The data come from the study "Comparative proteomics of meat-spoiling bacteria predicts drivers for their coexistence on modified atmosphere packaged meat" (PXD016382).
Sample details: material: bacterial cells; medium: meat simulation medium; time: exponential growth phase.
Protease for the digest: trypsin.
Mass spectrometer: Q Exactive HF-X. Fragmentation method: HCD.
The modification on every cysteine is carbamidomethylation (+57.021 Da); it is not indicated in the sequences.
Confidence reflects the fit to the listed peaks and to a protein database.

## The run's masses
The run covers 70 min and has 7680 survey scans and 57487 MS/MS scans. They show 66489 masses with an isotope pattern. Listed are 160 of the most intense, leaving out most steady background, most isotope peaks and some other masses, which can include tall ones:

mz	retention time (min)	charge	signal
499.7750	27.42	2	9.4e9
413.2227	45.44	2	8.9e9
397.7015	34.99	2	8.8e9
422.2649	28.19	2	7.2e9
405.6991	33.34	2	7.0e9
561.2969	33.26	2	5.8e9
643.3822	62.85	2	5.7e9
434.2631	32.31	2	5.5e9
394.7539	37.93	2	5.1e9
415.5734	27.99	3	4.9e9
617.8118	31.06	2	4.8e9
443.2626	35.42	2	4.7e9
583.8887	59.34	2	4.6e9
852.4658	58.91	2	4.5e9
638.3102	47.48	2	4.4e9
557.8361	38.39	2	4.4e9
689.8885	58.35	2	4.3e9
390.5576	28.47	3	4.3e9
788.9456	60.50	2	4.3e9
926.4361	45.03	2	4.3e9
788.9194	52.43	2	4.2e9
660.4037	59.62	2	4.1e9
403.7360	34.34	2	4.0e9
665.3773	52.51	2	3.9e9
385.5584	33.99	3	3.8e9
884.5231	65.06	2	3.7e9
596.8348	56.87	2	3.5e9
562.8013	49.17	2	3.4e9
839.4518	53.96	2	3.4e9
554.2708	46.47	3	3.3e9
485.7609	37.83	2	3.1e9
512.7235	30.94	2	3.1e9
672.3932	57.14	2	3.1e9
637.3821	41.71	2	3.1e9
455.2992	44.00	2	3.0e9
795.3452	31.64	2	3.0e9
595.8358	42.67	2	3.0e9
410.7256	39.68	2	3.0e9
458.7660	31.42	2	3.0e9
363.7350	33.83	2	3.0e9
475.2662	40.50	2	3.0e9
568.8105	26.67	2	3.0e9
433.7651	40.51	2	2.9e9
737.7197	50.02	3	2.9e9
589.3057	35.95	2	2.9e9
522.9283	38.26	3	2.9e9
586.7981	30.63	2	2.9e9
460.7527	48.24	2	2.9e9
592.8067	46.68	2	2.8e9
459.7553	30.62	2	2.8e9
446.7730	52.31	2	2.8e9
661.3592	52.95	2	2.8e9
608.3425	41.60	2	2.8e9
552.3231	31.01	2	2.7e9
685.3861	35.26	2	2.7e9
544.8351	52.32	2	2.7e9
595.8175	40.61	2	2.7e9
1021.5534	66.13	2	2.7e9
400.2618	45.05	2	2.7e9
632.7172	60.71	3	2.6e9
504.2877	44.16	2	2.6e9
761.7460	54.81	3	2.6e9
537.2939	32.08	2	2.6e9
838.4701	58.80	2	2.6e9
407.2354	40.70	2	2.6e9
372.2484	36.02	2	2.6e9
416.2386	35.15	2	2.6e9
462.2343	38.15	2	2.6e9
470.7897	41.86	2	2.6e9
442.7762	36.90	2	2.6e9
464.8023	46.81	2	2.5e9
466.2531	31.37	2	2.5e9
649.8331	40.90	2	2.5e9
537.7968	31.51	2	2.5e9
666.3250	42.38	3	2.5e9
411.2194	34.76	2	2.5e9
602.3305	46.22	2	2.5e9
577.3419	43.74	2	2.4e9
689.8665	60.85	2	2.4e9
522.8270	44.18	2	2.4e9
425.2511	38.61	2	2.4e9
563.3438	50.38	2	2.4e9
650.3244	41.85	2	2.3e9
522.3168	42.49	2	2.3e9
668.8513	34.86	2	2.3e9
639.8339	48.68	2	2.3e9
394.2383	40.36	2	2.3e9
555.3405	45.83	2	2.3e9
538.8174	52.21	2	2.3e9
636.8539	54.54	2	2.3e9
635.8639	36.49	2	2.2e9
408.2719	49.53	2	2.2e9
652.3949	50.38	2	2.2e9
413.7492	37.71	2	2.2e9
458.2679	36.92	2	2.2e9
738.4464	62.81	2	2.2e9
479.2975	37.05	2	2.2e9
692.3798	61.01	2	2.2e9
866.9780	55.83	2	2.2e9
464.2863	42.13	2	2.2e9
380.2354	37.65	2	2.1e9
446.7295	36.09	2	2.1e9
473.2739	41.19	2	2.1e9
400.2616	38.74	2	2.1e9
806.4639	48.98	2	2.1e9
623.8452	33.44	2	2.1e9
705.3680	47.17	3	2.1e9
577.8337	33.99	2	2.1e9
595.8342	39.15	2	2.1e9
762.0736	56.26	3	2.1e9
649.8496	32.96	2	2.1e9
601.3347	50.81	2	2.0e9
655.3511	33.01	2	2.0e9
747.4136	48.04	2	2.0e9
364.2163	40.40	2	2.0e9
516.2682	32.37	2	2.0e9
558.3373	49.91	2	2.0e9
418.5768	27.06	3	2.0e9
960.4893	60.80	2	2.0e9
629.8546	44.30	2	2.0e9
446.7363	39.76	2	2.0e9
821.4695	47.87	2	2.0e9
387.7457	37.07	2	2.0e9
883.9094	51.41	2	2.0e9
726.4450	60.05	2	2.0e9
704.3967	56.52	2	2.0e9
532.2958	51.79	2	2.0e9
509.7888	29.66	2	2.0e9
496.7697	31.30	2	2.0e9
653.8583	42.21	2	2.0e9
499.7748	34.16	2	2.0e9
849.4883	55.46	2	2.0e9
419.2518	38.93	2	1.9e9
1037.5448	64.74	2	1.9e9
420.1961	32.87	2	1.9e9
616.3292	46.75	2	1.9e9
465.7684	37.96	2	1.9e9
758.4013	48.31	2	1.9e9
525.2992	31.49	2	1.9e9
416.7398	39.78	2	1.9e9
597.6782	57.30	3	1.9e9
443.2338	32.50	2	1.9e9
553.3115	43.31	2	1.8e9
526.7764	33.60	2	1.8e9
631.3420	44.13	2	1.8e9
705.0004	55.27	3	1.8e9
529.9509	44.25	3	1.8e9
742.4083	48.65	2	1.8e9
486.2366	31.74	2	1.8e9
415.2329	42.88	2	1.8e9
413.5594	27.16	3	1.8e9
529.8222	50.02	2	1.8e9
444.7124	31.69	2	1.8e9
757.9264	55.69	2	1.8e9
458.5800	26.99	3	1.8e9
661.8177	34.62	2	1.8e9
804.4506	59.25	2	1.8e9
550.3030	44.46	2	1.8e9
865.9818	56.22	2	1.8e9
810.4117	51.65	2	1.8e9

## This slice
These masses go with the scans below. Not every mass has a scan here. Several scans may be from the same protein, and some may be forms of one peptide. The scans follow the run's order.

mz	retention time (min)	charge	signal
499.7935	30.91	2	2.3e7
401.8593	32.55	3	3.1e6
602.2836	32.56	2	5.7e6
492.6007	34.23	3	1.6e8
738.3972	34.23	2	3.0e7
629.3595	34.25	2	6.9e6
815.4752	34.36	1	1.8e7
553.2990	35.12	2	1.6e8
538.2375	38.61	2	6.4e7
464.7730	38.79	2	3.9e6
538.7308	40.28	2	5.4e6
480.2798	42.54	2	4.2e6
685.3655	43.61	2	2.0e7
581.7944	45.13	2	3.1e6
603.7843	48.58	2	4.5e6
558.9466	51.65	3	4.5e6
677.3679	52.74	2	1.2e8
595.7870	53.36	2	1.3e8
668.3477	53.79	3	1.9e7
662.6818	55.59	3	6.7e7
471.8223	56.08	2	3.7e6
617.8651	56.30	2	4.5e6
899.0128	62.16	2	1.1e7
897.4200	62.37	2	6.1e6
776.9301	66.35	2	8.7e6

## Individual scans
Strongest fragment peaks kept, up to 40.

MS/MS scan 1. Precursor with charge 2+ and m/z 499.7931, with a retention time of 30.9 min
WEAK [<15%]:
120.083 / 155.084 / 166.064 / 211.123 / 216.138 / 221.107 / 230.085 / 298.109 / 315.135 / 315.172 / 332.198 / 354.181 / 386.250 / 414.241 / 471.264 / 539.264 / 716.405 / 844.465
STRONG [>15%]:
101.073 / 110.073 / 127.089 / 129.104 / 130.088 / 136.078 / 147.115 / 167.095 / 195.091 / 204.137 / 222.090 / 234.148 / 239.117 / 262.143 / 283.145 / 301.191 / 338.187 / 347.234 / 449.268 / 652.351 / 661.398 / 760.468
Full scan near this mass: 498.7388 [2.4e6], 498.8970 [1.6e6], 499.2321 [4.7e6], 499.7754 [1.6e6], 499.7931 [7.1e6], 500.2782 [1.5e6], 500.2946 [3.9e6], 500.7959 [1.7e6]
Candidate: THVSNILSK (confidence 99%)
What each peak is: 239.12 b2 | 760.47 y7 | 129.10 y1-H2O | 234.15 y2 | 449.27 y8++ | 661.40 y6 | 147.12 y1 | 338.19 b3 | 652.35 b6 | 110.07 H immonium | 130.09 y1-NH3 | 347.23 y3 | 539.26 b5 | 315.17 internal SNI | 211.12 a2 | 414.24 internal VSNI | 216.14 y2-H2O | 221.11 b2-H2O
Looks chimeric with: GPQAANVVKD, charge 2, m/z 499.78; its peaks: 155.08 b2 | 262.14 y2 | 283.15 b3 | 354.18 b4 | 716.41 y7 | 844.47 y8

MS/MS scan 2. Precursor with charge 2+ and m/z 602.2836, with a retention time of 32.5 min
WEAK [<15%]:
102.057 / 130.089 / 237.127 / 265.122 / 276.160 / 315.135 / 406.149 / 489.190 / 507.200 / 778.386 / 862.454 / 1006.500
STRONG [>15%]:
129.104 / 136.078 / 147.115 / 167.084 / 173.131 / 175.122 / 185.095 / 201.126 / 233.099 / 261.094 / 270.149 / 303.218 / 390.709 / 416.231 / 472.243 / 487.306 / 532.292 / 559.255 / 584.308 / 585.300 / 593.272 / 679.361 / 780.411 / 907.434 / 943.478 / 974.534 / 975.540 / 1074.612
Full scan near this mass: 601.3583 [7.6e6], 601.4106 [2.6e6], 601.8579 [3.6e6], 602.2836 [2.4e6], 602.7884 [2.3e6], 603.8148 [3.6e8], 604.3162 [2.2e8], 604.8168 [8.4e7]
Candidate: EMYTFNDRK (confidence 99%)
What each peak is: 136.08 Y immonium | 129.10 y1-H2O | 780.41 y6 | 233.10 a2 | 943.48 y7 | 679.36 y5 | 261.09 b2 | 472.24 y7++ | 532.29 y4 | 303.22 y2 | 147.12 y1 | 390.71 y6++ | 237.13 internal YT-CO | 130.09 y1-NH3 | 507.20 b4-H2O | 265.12 internal YT | 406.15 b3-H2O | 102.06 a1

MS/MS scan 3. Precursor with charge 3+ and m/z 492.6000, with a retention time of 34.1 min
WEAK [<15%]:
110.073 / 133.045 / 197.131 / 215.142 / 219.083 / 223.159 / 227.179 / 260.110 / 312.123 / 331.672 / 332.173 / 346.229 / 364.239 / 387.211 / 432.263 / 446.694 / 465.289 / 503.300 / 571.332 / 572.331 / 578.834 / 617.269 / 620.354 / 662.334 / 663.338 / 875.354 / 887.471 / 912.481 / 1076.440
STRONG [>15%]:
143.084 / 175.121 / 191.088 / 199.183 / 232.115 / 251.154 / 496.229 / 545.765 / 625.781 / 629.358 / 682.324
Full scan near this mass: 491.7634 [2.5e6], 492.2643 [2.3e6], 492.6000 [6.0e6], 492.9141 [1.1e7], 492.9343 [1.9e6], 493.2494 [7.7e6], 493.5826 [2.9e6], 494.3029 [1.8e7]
Candidate: SMTLRPEGTASVAR (confidence 90%)
What each peak is: 629.36 y12++ | 191.09 a2 | 175.12 y1 | 578.83 y11++ | 219.08 b2 | 432.26 y4 | 887.47 y9 | 620.35 y12-H2O++ | 503.30 y5

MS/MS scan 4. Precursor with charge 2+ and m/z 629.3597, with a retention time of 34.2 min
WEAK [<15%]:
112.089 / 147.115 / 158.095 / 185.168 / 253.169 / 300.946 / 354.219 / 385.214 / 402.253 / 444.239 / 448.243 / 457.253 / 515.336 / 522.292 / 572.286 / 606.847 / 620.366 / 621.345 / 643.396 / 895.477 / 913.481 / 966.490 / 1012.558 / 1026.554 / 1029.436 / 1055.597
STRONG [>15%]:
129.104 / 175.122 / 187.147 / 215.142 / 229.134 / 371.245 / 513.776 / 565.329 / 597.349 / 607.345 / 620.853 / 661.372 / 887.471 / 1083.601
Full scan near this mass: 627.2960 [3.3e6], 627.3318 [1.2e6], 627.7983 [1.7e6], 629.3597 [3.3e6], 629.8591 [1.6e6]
Candidate: TLRPEGTASVAR (confidence 99%)
What each peak is: 887.47 y9 | 175.12 y1 | 371.25 b3 | 187.15 a2 | 1083.60 b11 | 661.37 y7 | 215.14 b2 | 513.78 y10-NH3++ | 229.13 y2-NH3 | 597.35 b5 | 444.24 y9++ | 913.48 b9 | 1012.56 b10 | 522.29 y10++ | 354.22 b3-NH3 | 1026.55 y10-NH3 | 158.10 y1-NH3 | 112.09 R-NH3 immonium | 1055.60 a11 | 448.24 b9-H2O++ | 895.48 b9-H2O

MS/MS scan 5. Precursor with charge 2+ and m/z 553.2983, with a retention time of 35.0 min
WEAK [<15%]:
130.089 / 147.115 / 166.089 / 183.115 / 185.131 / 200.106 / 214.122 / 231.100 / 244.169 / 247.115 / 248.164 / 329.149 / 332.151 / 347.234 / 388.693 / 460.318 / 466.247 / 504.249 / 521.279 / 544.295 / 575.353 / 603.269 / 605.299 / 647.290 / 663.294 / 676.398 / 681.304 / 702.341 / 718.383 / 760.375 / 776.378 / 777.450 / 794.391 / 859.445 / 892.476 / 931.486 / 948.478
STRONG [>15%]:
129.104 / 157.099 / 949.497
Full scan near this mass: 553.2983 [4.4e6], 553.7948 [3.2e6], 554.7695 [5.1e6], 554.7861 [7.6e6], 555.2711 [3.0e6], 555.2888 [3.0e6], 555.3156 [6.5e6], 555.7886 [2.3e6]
Candidate: GVGDTTDIVTK (confidence 99%)
What each peak is: 129.10 a2 | 949.50 y9 | 157.10 b2 | 777.45 y7 | 248.16 y2 | 347.23 y3 | 676.40 y6 | 544.30 precursor-H2O++ | 892.48 y8 | 931.49 y9-H2O | 460.32 y4 | 147.12 y1 | 214.12 b3 | 466.25 y9-H2O++ | 575.35 y5 | 130.09 y1-NH3 | 329.15 b4

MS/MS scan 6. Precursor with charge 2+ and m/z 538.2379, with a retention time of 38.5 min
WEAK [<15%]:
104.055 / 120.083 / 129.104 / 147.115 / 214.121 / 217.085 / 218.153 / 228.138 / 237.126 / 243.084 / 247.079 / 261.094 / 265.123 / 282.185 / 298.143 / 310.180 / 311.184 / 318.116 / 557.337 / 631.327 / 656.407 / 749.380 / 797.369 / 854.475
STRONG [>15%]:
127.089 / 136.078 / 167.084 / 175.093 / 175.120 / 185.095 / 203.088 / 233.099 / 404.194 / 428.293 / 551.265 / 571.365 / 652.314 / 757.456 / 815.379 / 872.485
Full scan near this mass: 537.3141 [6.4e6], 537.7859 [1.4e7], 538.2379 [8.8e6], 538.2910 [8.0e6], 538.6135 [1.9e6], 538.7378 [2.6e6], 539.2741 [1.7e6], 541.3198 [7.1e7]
Against scan 2, this peptide measures about 128.09 Da lighter. The peaks in common include that scan's b2. Shifted by that mass: that scan's y4 to 404.19 (y3 here), y5 to 551.27 (y4 here), y6 to 652.31 (y5 here), y7 to 815.38 (y6 here).
Candidate: EMYTFNDR (confidence 99%)
What each peak is: 136.08 Y immonium | 652.31 y5 | 551.27 y4 | 815.38 y6 | 233.10 a2 | 175.12 y1 | 404.19 y3 | 104.06 M immonium | 261.09 b2 | 797.37 y6-H2O | 120.08 F immonium | 243.08 b2-H2O
Looks chimeric with: AMDTVEPLAK, charge 2, m/z 537.79; its peaks: 147.12 y1 | 203.09 b2 | 218.15 y2 | 318.12 b3 | 428.29 y4 | 557.34 y5 | 656.41 y6 | 757.46 y7 | 872.49 y8

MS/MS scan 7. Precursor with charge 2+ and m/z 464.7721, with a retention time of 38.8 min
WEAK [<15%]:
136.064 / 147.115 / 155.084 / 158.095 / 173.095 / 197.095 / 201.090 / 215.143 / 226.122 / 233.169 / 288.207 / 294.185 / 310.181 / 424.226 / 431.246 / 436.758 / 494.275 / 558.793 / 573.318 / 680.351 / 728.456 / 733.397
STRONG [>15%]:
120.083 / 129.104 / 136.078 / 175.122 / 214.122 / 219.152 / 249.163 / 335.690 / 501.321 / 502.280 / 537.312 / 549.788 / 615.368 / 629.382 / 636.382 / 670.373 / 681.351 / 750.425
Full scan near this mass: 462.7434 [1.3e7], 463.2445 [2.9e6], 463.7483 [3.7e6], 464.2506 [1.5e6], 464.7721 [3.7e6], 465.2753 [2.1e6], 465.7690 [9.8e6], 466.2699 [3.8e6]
Candidate: EALIAHFK (confidence 95%)
What each peak is: 120.08 F immonium | 129.10 y1-H2O | 502.28 y4 | 615.37 y5 | 173.10 a2 | 201.09 b2 | 147.12 y1 | 294.19 y2 | 431.25 y3 | 728.46 y6

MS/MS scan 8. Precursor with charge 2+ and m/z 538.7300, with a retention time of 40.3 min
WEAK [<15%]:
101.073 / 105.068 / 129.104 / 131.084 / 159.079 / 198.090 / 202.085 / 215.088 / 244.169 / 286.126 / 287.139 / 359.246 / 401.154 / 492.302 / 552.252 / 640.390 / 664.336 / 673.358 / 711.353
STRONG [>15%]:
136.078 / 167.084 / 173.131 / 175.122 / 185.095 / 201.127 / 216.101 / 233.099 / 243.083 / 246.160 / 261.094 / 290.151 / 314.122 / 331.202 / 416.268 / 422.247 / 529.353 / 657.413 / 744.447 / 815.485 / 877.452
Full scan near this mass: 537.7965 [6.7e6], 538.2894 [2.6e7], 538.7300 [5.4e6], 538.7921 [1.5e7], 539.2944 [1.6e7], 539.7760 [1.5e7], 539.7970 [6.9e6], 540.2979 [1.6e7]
Candidate: EMYTFN(deam)DR (confidence 40%)
What each peak is: 233.10 a2 | 136.08 Y immonium | 175.12 y1 | 261.09 b2 | 243.08 b2-H2O | 290.15 y2 | 552.25 y4

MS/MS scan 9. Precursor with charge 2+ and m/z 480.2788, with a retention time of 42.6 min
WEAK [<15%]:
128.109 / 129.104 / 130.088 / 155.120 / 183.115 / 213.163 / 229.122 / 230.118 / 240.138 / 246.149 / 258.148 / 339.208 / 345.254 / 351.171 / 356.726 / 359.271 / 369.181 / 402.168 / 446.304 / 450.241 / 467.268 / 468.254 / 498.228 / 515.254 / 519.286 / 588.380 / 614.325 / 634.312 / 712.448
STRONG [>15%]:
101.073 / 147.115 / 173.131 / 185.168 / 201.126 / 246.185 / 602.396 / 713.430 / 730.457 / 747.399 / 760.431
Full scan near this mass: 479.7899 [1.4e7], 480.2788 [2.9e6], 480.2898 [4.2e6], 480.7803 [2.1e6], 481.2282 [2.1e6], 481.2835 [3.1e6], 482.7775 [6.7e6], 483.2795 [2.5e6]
Candidate: LVIN(deam)SLGDK (confidence 80%)
What each peak is: 185.17 a2 | 747.40 y7 | 147.12 y1 | 129.10 y1-H2O | 634.31 y6 | 213.16 b2 | 130.09 y1-NH3 | 519.29 y5

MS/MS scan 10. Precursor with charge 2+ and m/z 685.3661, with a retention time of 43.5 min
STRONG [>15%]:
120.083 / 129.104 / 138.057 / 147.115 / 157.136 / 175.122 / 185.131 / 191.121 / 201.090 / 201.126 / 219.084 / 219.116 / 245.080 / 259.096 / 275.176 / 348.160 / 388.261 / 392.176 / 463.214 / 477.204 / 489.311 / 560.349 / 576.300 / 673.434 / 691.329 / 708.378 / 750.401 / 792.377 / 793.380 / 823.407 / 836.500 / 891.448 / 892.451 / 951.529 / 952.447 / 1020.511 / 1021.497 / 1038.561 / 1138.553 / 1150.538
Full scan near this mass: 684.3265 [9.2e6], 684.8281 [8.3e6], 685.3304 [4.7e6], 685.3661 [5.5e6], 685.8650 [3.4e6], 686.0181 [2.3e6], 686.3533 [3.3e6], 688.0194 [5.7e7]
Candidate: IAM(ox)SDYIATLQK (confidence 99%)
What each peak is: 792.38 b7-H2O | 1038.56 y9 | 560.35 y5 | 185.13 b2 | 157.14 a2 | 673.43 y6 | 836.50 y7 | 489.31 y4 | 147.12 y1 | 951.53 y8 | 129.10 y1-H2O | 388.26 y3 | 275.18 y2
Looks chimeric with: FAEEVTDIAGCR, charge 2, m/z 684.33; its peaks: 175.12 y1 | 219.12 b2 | 348.16 b3 | 392.18 y3 | 463.21 y4 | 477.20 b4 | 576.30 y5 | 691.33 y6 | 891.45 y8

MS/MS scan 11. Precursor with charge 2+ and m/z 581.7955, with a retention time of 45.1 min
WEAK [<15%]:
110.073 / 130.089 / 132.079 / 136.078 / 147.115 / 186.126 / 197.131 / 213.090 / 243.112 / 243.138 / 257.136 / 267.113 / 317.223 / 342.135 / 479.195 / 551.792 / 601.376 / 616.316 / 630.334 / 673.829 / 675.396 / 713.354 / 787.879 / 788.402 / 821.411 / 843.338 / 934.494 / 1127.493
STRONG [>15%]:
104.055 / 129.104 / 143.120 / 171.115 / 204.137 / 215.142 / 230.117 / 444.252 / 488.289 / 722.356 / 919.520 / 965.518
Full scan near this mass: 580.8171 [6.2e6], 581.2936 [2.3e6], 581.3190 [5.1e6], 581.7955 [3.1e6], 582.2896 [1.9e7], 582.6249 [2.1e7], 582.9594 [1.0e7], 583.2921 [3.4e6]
Candidate: EIMSAWPEAK picked at isotope +1 (confidence 90%)
What each peak is: 104.06 M immonium | 215.14 a2 | 444.25 y4 | 129.10 y1-H2O | 147.12 y1 | 788.40 y7 | 243.14 b2 | 630.33 y5 | 130.09 y1-NH3

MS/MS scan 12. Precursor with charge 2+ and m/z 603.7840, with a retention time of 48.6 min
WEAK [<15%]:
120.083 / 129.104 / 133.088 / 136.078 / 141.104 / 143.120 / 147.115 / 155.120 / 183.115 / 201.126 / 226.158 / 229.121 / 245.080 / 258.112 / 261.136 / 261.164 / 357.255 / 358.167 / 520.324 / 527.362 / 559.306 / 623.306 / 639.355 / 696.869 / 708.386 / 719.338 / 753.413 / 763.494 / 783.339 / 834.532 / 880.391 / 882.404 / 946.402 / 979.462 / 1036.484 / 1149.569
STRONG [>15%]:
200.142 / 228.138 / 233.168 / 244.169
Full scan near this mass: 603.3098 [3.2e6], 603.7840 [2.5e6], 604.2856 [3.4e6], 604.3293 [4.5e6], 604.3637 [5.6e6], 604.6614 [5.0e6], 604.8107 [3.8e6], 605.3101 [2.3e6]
Candidate: LFYCGPM(ox)FR (confidence 90%)
What each peak is: 233.17 a2 | 120.08 F immonium | 623.31 y5 | 136.08 Y immonium | 261.16 b2 | 946.40 y7 | 783.34 y6

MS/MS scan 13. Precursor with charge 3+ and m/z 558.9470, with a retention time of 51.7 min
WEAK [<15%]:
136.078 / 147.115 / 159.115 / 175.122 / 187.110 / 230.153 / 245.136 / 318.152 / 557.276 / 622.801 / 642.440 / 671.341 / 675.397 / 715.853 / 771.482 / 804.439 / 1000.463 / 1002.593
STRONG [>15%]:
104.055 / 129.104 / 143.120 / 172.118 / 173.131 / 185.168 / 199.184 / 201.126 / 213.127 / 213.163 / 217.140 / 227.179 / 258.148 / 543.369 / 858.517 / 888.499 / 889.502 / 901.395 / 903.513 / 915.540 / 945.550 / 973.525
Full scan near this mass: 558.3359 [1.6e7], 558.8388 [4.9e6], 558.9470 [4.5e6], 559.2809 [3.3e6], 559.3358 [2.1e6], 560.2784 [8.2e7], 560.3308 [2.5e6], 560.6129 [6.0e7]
Candidate: MISVMLVDDHEMVR (confidence 99%)
What each peak is: 217.14 a2 | 104.06 M immonium | 901.40 y7 | 1000.46 y8 | 245.14 b2 | 557.28 y9++ | 671.34 y5 | 622.80 y10++ | 175.12 y1 | 715.85 y12++

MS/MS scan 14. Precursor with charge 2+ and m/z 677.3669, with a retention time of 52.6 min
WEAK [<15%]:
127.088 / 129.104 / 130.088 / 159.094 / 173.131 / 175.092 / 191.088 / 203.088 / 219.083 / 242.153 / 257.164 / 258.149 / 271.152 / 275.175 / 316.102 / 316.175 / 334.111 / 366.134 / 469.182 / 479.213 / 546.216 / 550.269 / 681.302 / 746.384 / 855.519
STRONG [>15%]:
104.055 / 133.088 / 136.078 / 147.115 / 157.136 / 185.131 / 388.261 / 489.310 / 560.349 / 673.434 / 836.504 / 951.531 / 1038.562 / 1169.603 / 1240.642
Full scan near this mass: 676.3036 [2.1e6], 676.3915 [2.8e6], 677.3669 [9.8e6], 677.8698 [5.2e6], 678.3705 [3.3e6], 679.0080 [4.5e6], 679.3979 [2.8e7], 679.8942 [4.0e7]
Against scan 10, the neutral mass is about 16.00 Da lighter. Shared peaks include that scan's y2, y3, y4, y5, y6, y7, y8 and y9.
Candidate: IAMSDYIATLQK (confidence 99%)
What each peak is: 185.13 b2 | 157.14 a2 | 1038.56 y9 | 104.06 M immonium | 560.35 y5 | 1169.60 y10 | 489.31 y4 | 673.43 y6 | 836.50 y7 | 951.53 y8 | 1240.64 y11 | 147.12 y1 | 388.26 y3 | 136.08 Y immonium | 275.18 y2 | 334.11 internal MSD | 219.08 internal MS | 175.09 internal AM-CO | 258.15 y2-NH3 | 130.09 y1-NH3 | 129.10 y1-H2O | 191.09 internal MS-CO | 257.16 y2-H2O | 316.18 b3 | 366.13 internal SDY | 316.10 internal MSD-H2O | 203.09 internal AM | 681.30 b6 | 242.15 internal LQ

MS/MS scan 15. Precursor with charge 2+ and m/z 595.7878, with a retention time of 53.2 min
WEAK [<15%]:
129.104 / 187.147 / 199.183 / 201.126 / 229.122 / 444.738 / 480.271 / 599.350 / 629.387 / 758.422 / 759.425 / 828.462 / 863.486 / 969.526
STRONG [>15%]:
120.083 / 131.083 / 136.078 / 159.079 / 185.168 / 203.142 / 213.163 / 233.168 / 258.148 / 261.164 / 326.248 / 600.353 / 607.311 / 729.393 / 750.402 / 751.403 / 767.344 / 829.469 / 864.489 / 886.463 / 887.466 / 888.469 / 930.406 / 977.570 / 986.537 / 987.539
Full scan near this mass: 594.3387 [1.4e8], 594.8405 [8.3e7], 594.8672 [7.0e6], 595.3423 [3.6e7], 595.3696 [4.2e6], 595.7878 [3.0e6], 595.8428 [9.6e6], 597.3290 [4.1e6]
Against scan 12, the neutral mass is about 15.99 Da lighter. Recurring here: that scan's b2. Moved by the same mass: that scan's y5 to 607.31, y6 to 767.34, y7 to 930.41.
Candidate: LFYCGPMFR (confidence 90%)
What each peak is: 930.41 y7 | 233.17 a2 | 120.08 F immonium | 767.34 y6 | 607.31 y5 | 136.08 Y immonium | 261.16 b2

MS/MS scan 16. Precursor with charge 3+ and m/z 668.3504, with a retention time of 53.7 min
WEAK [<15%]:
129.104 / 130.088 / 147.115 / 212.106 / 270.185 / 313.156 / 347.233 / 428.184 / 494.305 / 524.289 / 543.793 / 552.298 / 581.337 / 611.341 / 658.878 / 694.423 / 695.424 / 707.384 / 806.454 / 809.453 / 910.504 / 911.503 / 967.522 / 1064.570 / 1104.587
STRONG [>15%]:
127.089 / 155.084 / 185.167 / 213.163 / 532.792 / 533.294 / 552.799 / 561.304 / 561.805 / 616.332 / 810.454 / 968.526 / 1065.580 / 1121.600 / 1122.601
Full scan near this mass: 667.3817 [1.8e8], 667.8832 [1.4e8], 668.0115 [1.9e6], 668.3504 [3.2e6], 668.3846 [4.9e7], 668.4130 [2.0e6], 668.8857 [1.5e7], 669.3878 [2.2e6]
Candidate: unknown

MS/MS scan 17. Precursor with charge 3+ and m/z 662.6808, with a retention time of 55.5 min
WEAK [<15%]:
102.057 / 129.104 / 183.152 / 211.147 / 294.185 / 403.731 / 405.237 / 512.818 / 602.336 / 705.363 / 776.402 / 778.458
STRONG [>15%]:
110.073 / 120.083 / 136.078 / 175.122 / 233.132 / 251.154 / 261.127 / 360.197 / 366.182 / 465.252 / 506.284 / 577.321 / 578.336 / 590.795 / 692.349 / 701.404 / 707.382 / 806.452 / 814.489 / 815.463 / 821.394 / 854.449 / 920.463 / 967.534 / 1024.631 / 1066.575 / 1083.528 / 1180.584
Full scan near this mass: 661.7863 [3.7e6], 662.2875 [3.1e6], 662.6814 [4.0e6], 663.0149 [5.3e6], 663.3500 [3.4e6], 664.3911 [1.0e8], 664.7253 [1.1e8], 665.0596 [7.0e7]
Candidate: HLDVIEVPYVEDATMVR (confidence 99%)
What each peak is: 707.38 b6 | 806.45 b7 | 821.39 y7 | 920.46 y8 | 233.13 b4++ | 261.13 internal PY | 1180.58 y10 | 692.35 y6 | 590.80 y10++ | 577.32 y5 | 578.34 b5 | 1083.53 y9 | 465.25 b4 | 175.12 y1 | 136.08 Y immonium | 506.28 y4 | 251.15 b2 | 366.18 b3 | 360.20 internal VPY | 110.07 H immonium | 1066.58 b9 | 778.46 a7 | 102.06 E immonium | 405.24 y3 | 403.73 b7++ | 705.36 b12++

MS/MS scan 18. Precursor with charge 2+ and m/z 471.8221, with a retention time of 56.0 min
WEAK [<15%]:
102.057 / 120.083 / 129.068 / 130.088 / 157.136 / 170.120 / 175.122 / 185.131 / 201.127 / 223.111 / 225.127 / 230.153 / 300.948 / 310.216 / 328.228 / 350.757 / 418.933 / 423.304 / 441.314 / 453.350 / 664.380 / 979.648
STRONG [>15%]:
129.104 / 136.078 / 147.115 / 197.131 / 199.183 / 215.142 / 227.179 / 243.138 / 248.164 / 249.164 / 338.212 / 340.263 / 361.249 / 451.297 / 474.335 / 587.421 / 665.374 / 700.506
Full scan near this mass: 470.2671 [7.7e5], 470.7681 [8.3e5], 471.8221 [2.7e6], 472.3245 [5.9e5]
Candidate: EILLLITK (confidence 95%)
What each peak is: 215.14 a2 | 474.34 y4 | 700.51 y6 | 587.42 y5 | 248.16 y2 | 361.25 y3 | 227.18 internal IL | 199.18 internal IL-CO | 338.21 b3-H2O | 340.26 internal ILL | 147.12 y1 | 243.14 b2 | 451.30 b4-H2O | 129.10 y1-H2O | 225.13 b2-H2O | 130.09 y1-NH3 | 230.15 y2-H2O | 102.06 a1 | 350.76 y6++ | 328.23 a3 | 441.31 internal LLIT | 453.35 internal ILLL

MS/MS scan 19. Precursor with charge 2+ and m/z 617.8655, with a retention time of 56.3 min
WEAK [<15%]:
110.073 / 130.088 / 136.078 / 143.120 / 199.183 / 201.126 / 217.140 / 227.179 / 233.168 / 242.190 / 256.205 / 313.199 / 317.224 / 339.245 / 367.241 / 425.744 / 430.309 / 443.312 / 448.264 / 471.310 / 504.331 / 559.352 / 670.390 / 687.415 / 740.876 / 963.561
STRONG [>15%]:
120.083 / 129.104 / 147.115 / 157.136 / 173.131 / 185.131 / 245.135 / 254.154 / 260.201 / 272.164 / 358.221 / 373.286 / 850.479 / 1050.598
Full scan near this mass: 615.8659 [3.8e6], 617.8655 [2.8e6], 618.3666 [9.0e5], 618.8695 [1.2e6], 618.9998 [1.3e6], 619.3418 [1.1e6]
Candidate: ALSIYQELGLK (confidence 99%)
What each peak is: 157.14 a2 | 850.48 y7 | 260.20 y2 | 1050.60 y9 | 185.13 b2 | 147.12 y1 | 173.13 internal LS-CO | 272.16 b3 | 129.10 y1-H2O | 254.15 b3-H2O | 136.08 Y immonium | 963.56 y8 | 687.42 y6 | 201.13 internal LS | 317.22 y3 | 430.31 y4 | 130.09 y1-NH3 | 559.35 y5 | 242.19 y2-H2O | 425.74 y7++ | 367.24 b4-H2O | 670.39 y6-NH3

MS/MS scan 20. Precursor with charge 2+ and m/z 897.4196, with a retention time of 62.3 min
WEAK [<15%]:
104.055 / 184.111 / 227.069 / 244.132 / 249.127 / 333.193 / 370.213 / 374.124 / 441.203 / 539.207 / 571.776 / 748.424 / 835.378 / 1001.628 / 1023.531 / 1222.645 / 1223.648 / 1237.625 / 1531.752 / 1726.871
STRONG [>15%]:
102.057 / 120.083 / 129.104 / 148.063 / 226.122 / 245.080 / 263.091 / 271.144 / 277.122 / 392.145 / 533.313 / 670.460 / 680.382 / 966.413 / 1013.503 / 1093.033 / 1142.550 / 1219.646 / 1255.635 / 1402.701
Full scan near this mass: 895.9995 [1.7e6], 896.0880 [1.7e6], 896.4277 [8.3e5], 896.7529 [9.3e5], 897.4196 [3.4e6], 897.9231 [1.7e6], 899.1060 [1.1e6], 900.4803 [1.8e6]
Candidate: EAEIDRLADELFEDE (confidence 90%)
What each peak is: 120.08 F immonium | 263.09 y2 | 1255.64 b11 | 1142.55 b10 | 245.08 y2-H2O | 277.12 internal FE | 148.06 y1 | 1402.70 b12 | 1013.50 b9 | 102.06 a1 | 374.12 y3-H2O | 539.21 y4 | 249.13 internal FE-CO | 571.78 b10++ | 1237.63 b11-H2O | 1531.75 b13

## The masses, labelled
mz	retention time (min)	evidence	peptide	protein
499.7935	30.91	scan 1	THVSNILSK	liaR
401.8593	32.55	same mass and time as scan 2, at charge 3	EMYTFNDRK	hisS
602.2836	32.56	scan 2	EMYTFNDRK	hisS
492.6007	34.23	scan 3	SMTLRPEGTASVAR	hisS
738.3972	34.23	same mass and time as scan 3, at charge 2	SMTLRPEGTASVAR	hisS
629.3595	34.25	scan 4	TLRPEGTASVAR	hisS
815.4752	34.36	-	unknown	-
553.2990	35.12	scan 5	GVGDTTDIVTK	hisS
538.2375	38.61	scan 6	EMYTFNDR	hisS
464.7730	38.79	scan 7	EALIAHFK	hisS
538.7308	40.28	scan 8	EMYTFN(deam)DR (only a guess)	hisS, if the peptide is right
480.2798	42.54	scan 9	LVIN(deam)SLGDK (uncertain)	hisS, if the peptide is right
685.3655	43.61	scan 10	IAM(ox)SDYIATLQK	hisS
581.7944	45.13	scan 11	EIMSAWPEAK picked at isotope +1	liaR
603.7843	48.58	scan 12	LFYCGPM(ox)FR	hisS
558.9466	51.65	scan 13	MISVMLVDDHEMVR	liaR
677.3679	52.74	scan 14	IAMSDYIATLQK	hisS
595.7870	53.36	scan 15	LFYCGPMFR	hisS
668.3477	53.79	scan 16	unknown	-
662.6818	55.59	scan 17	HLDVIEVPYVEDATMVR	hisS
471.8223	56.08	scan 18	EILLLITK	liaR
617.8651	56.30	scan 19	ALSIYQELGLK	hisS
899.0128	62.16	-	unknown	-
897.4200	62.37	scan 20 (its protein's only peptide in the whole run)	EAEIDRLADELFEDE	DUF3006 domain-containing protein (A0A1D2LXT4) (rests on one peptide)
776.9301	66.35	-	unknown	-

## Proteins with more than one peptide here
- Scans 1, 11, 13 and 18: 4 peptides of DNA-binding response regulator (liaR, A0A1D2LZD5). These scans cover residues 1-14, 68-77, 155-162 and 182-190 of its 210 residues.
- Scans 2, 3, 4, 5, 6, 7, 10, 12, 14, 15, 17 and 19: 10 peptides of Histidine--tRNA ligase (hisS, A0A1D2L7L8). These scans cover residues 53-72, 75-88, 105-113, 148-158, 178-185, 242-258 and 409-420 of its 428 residues. Scans 8 and 9 may belong here too.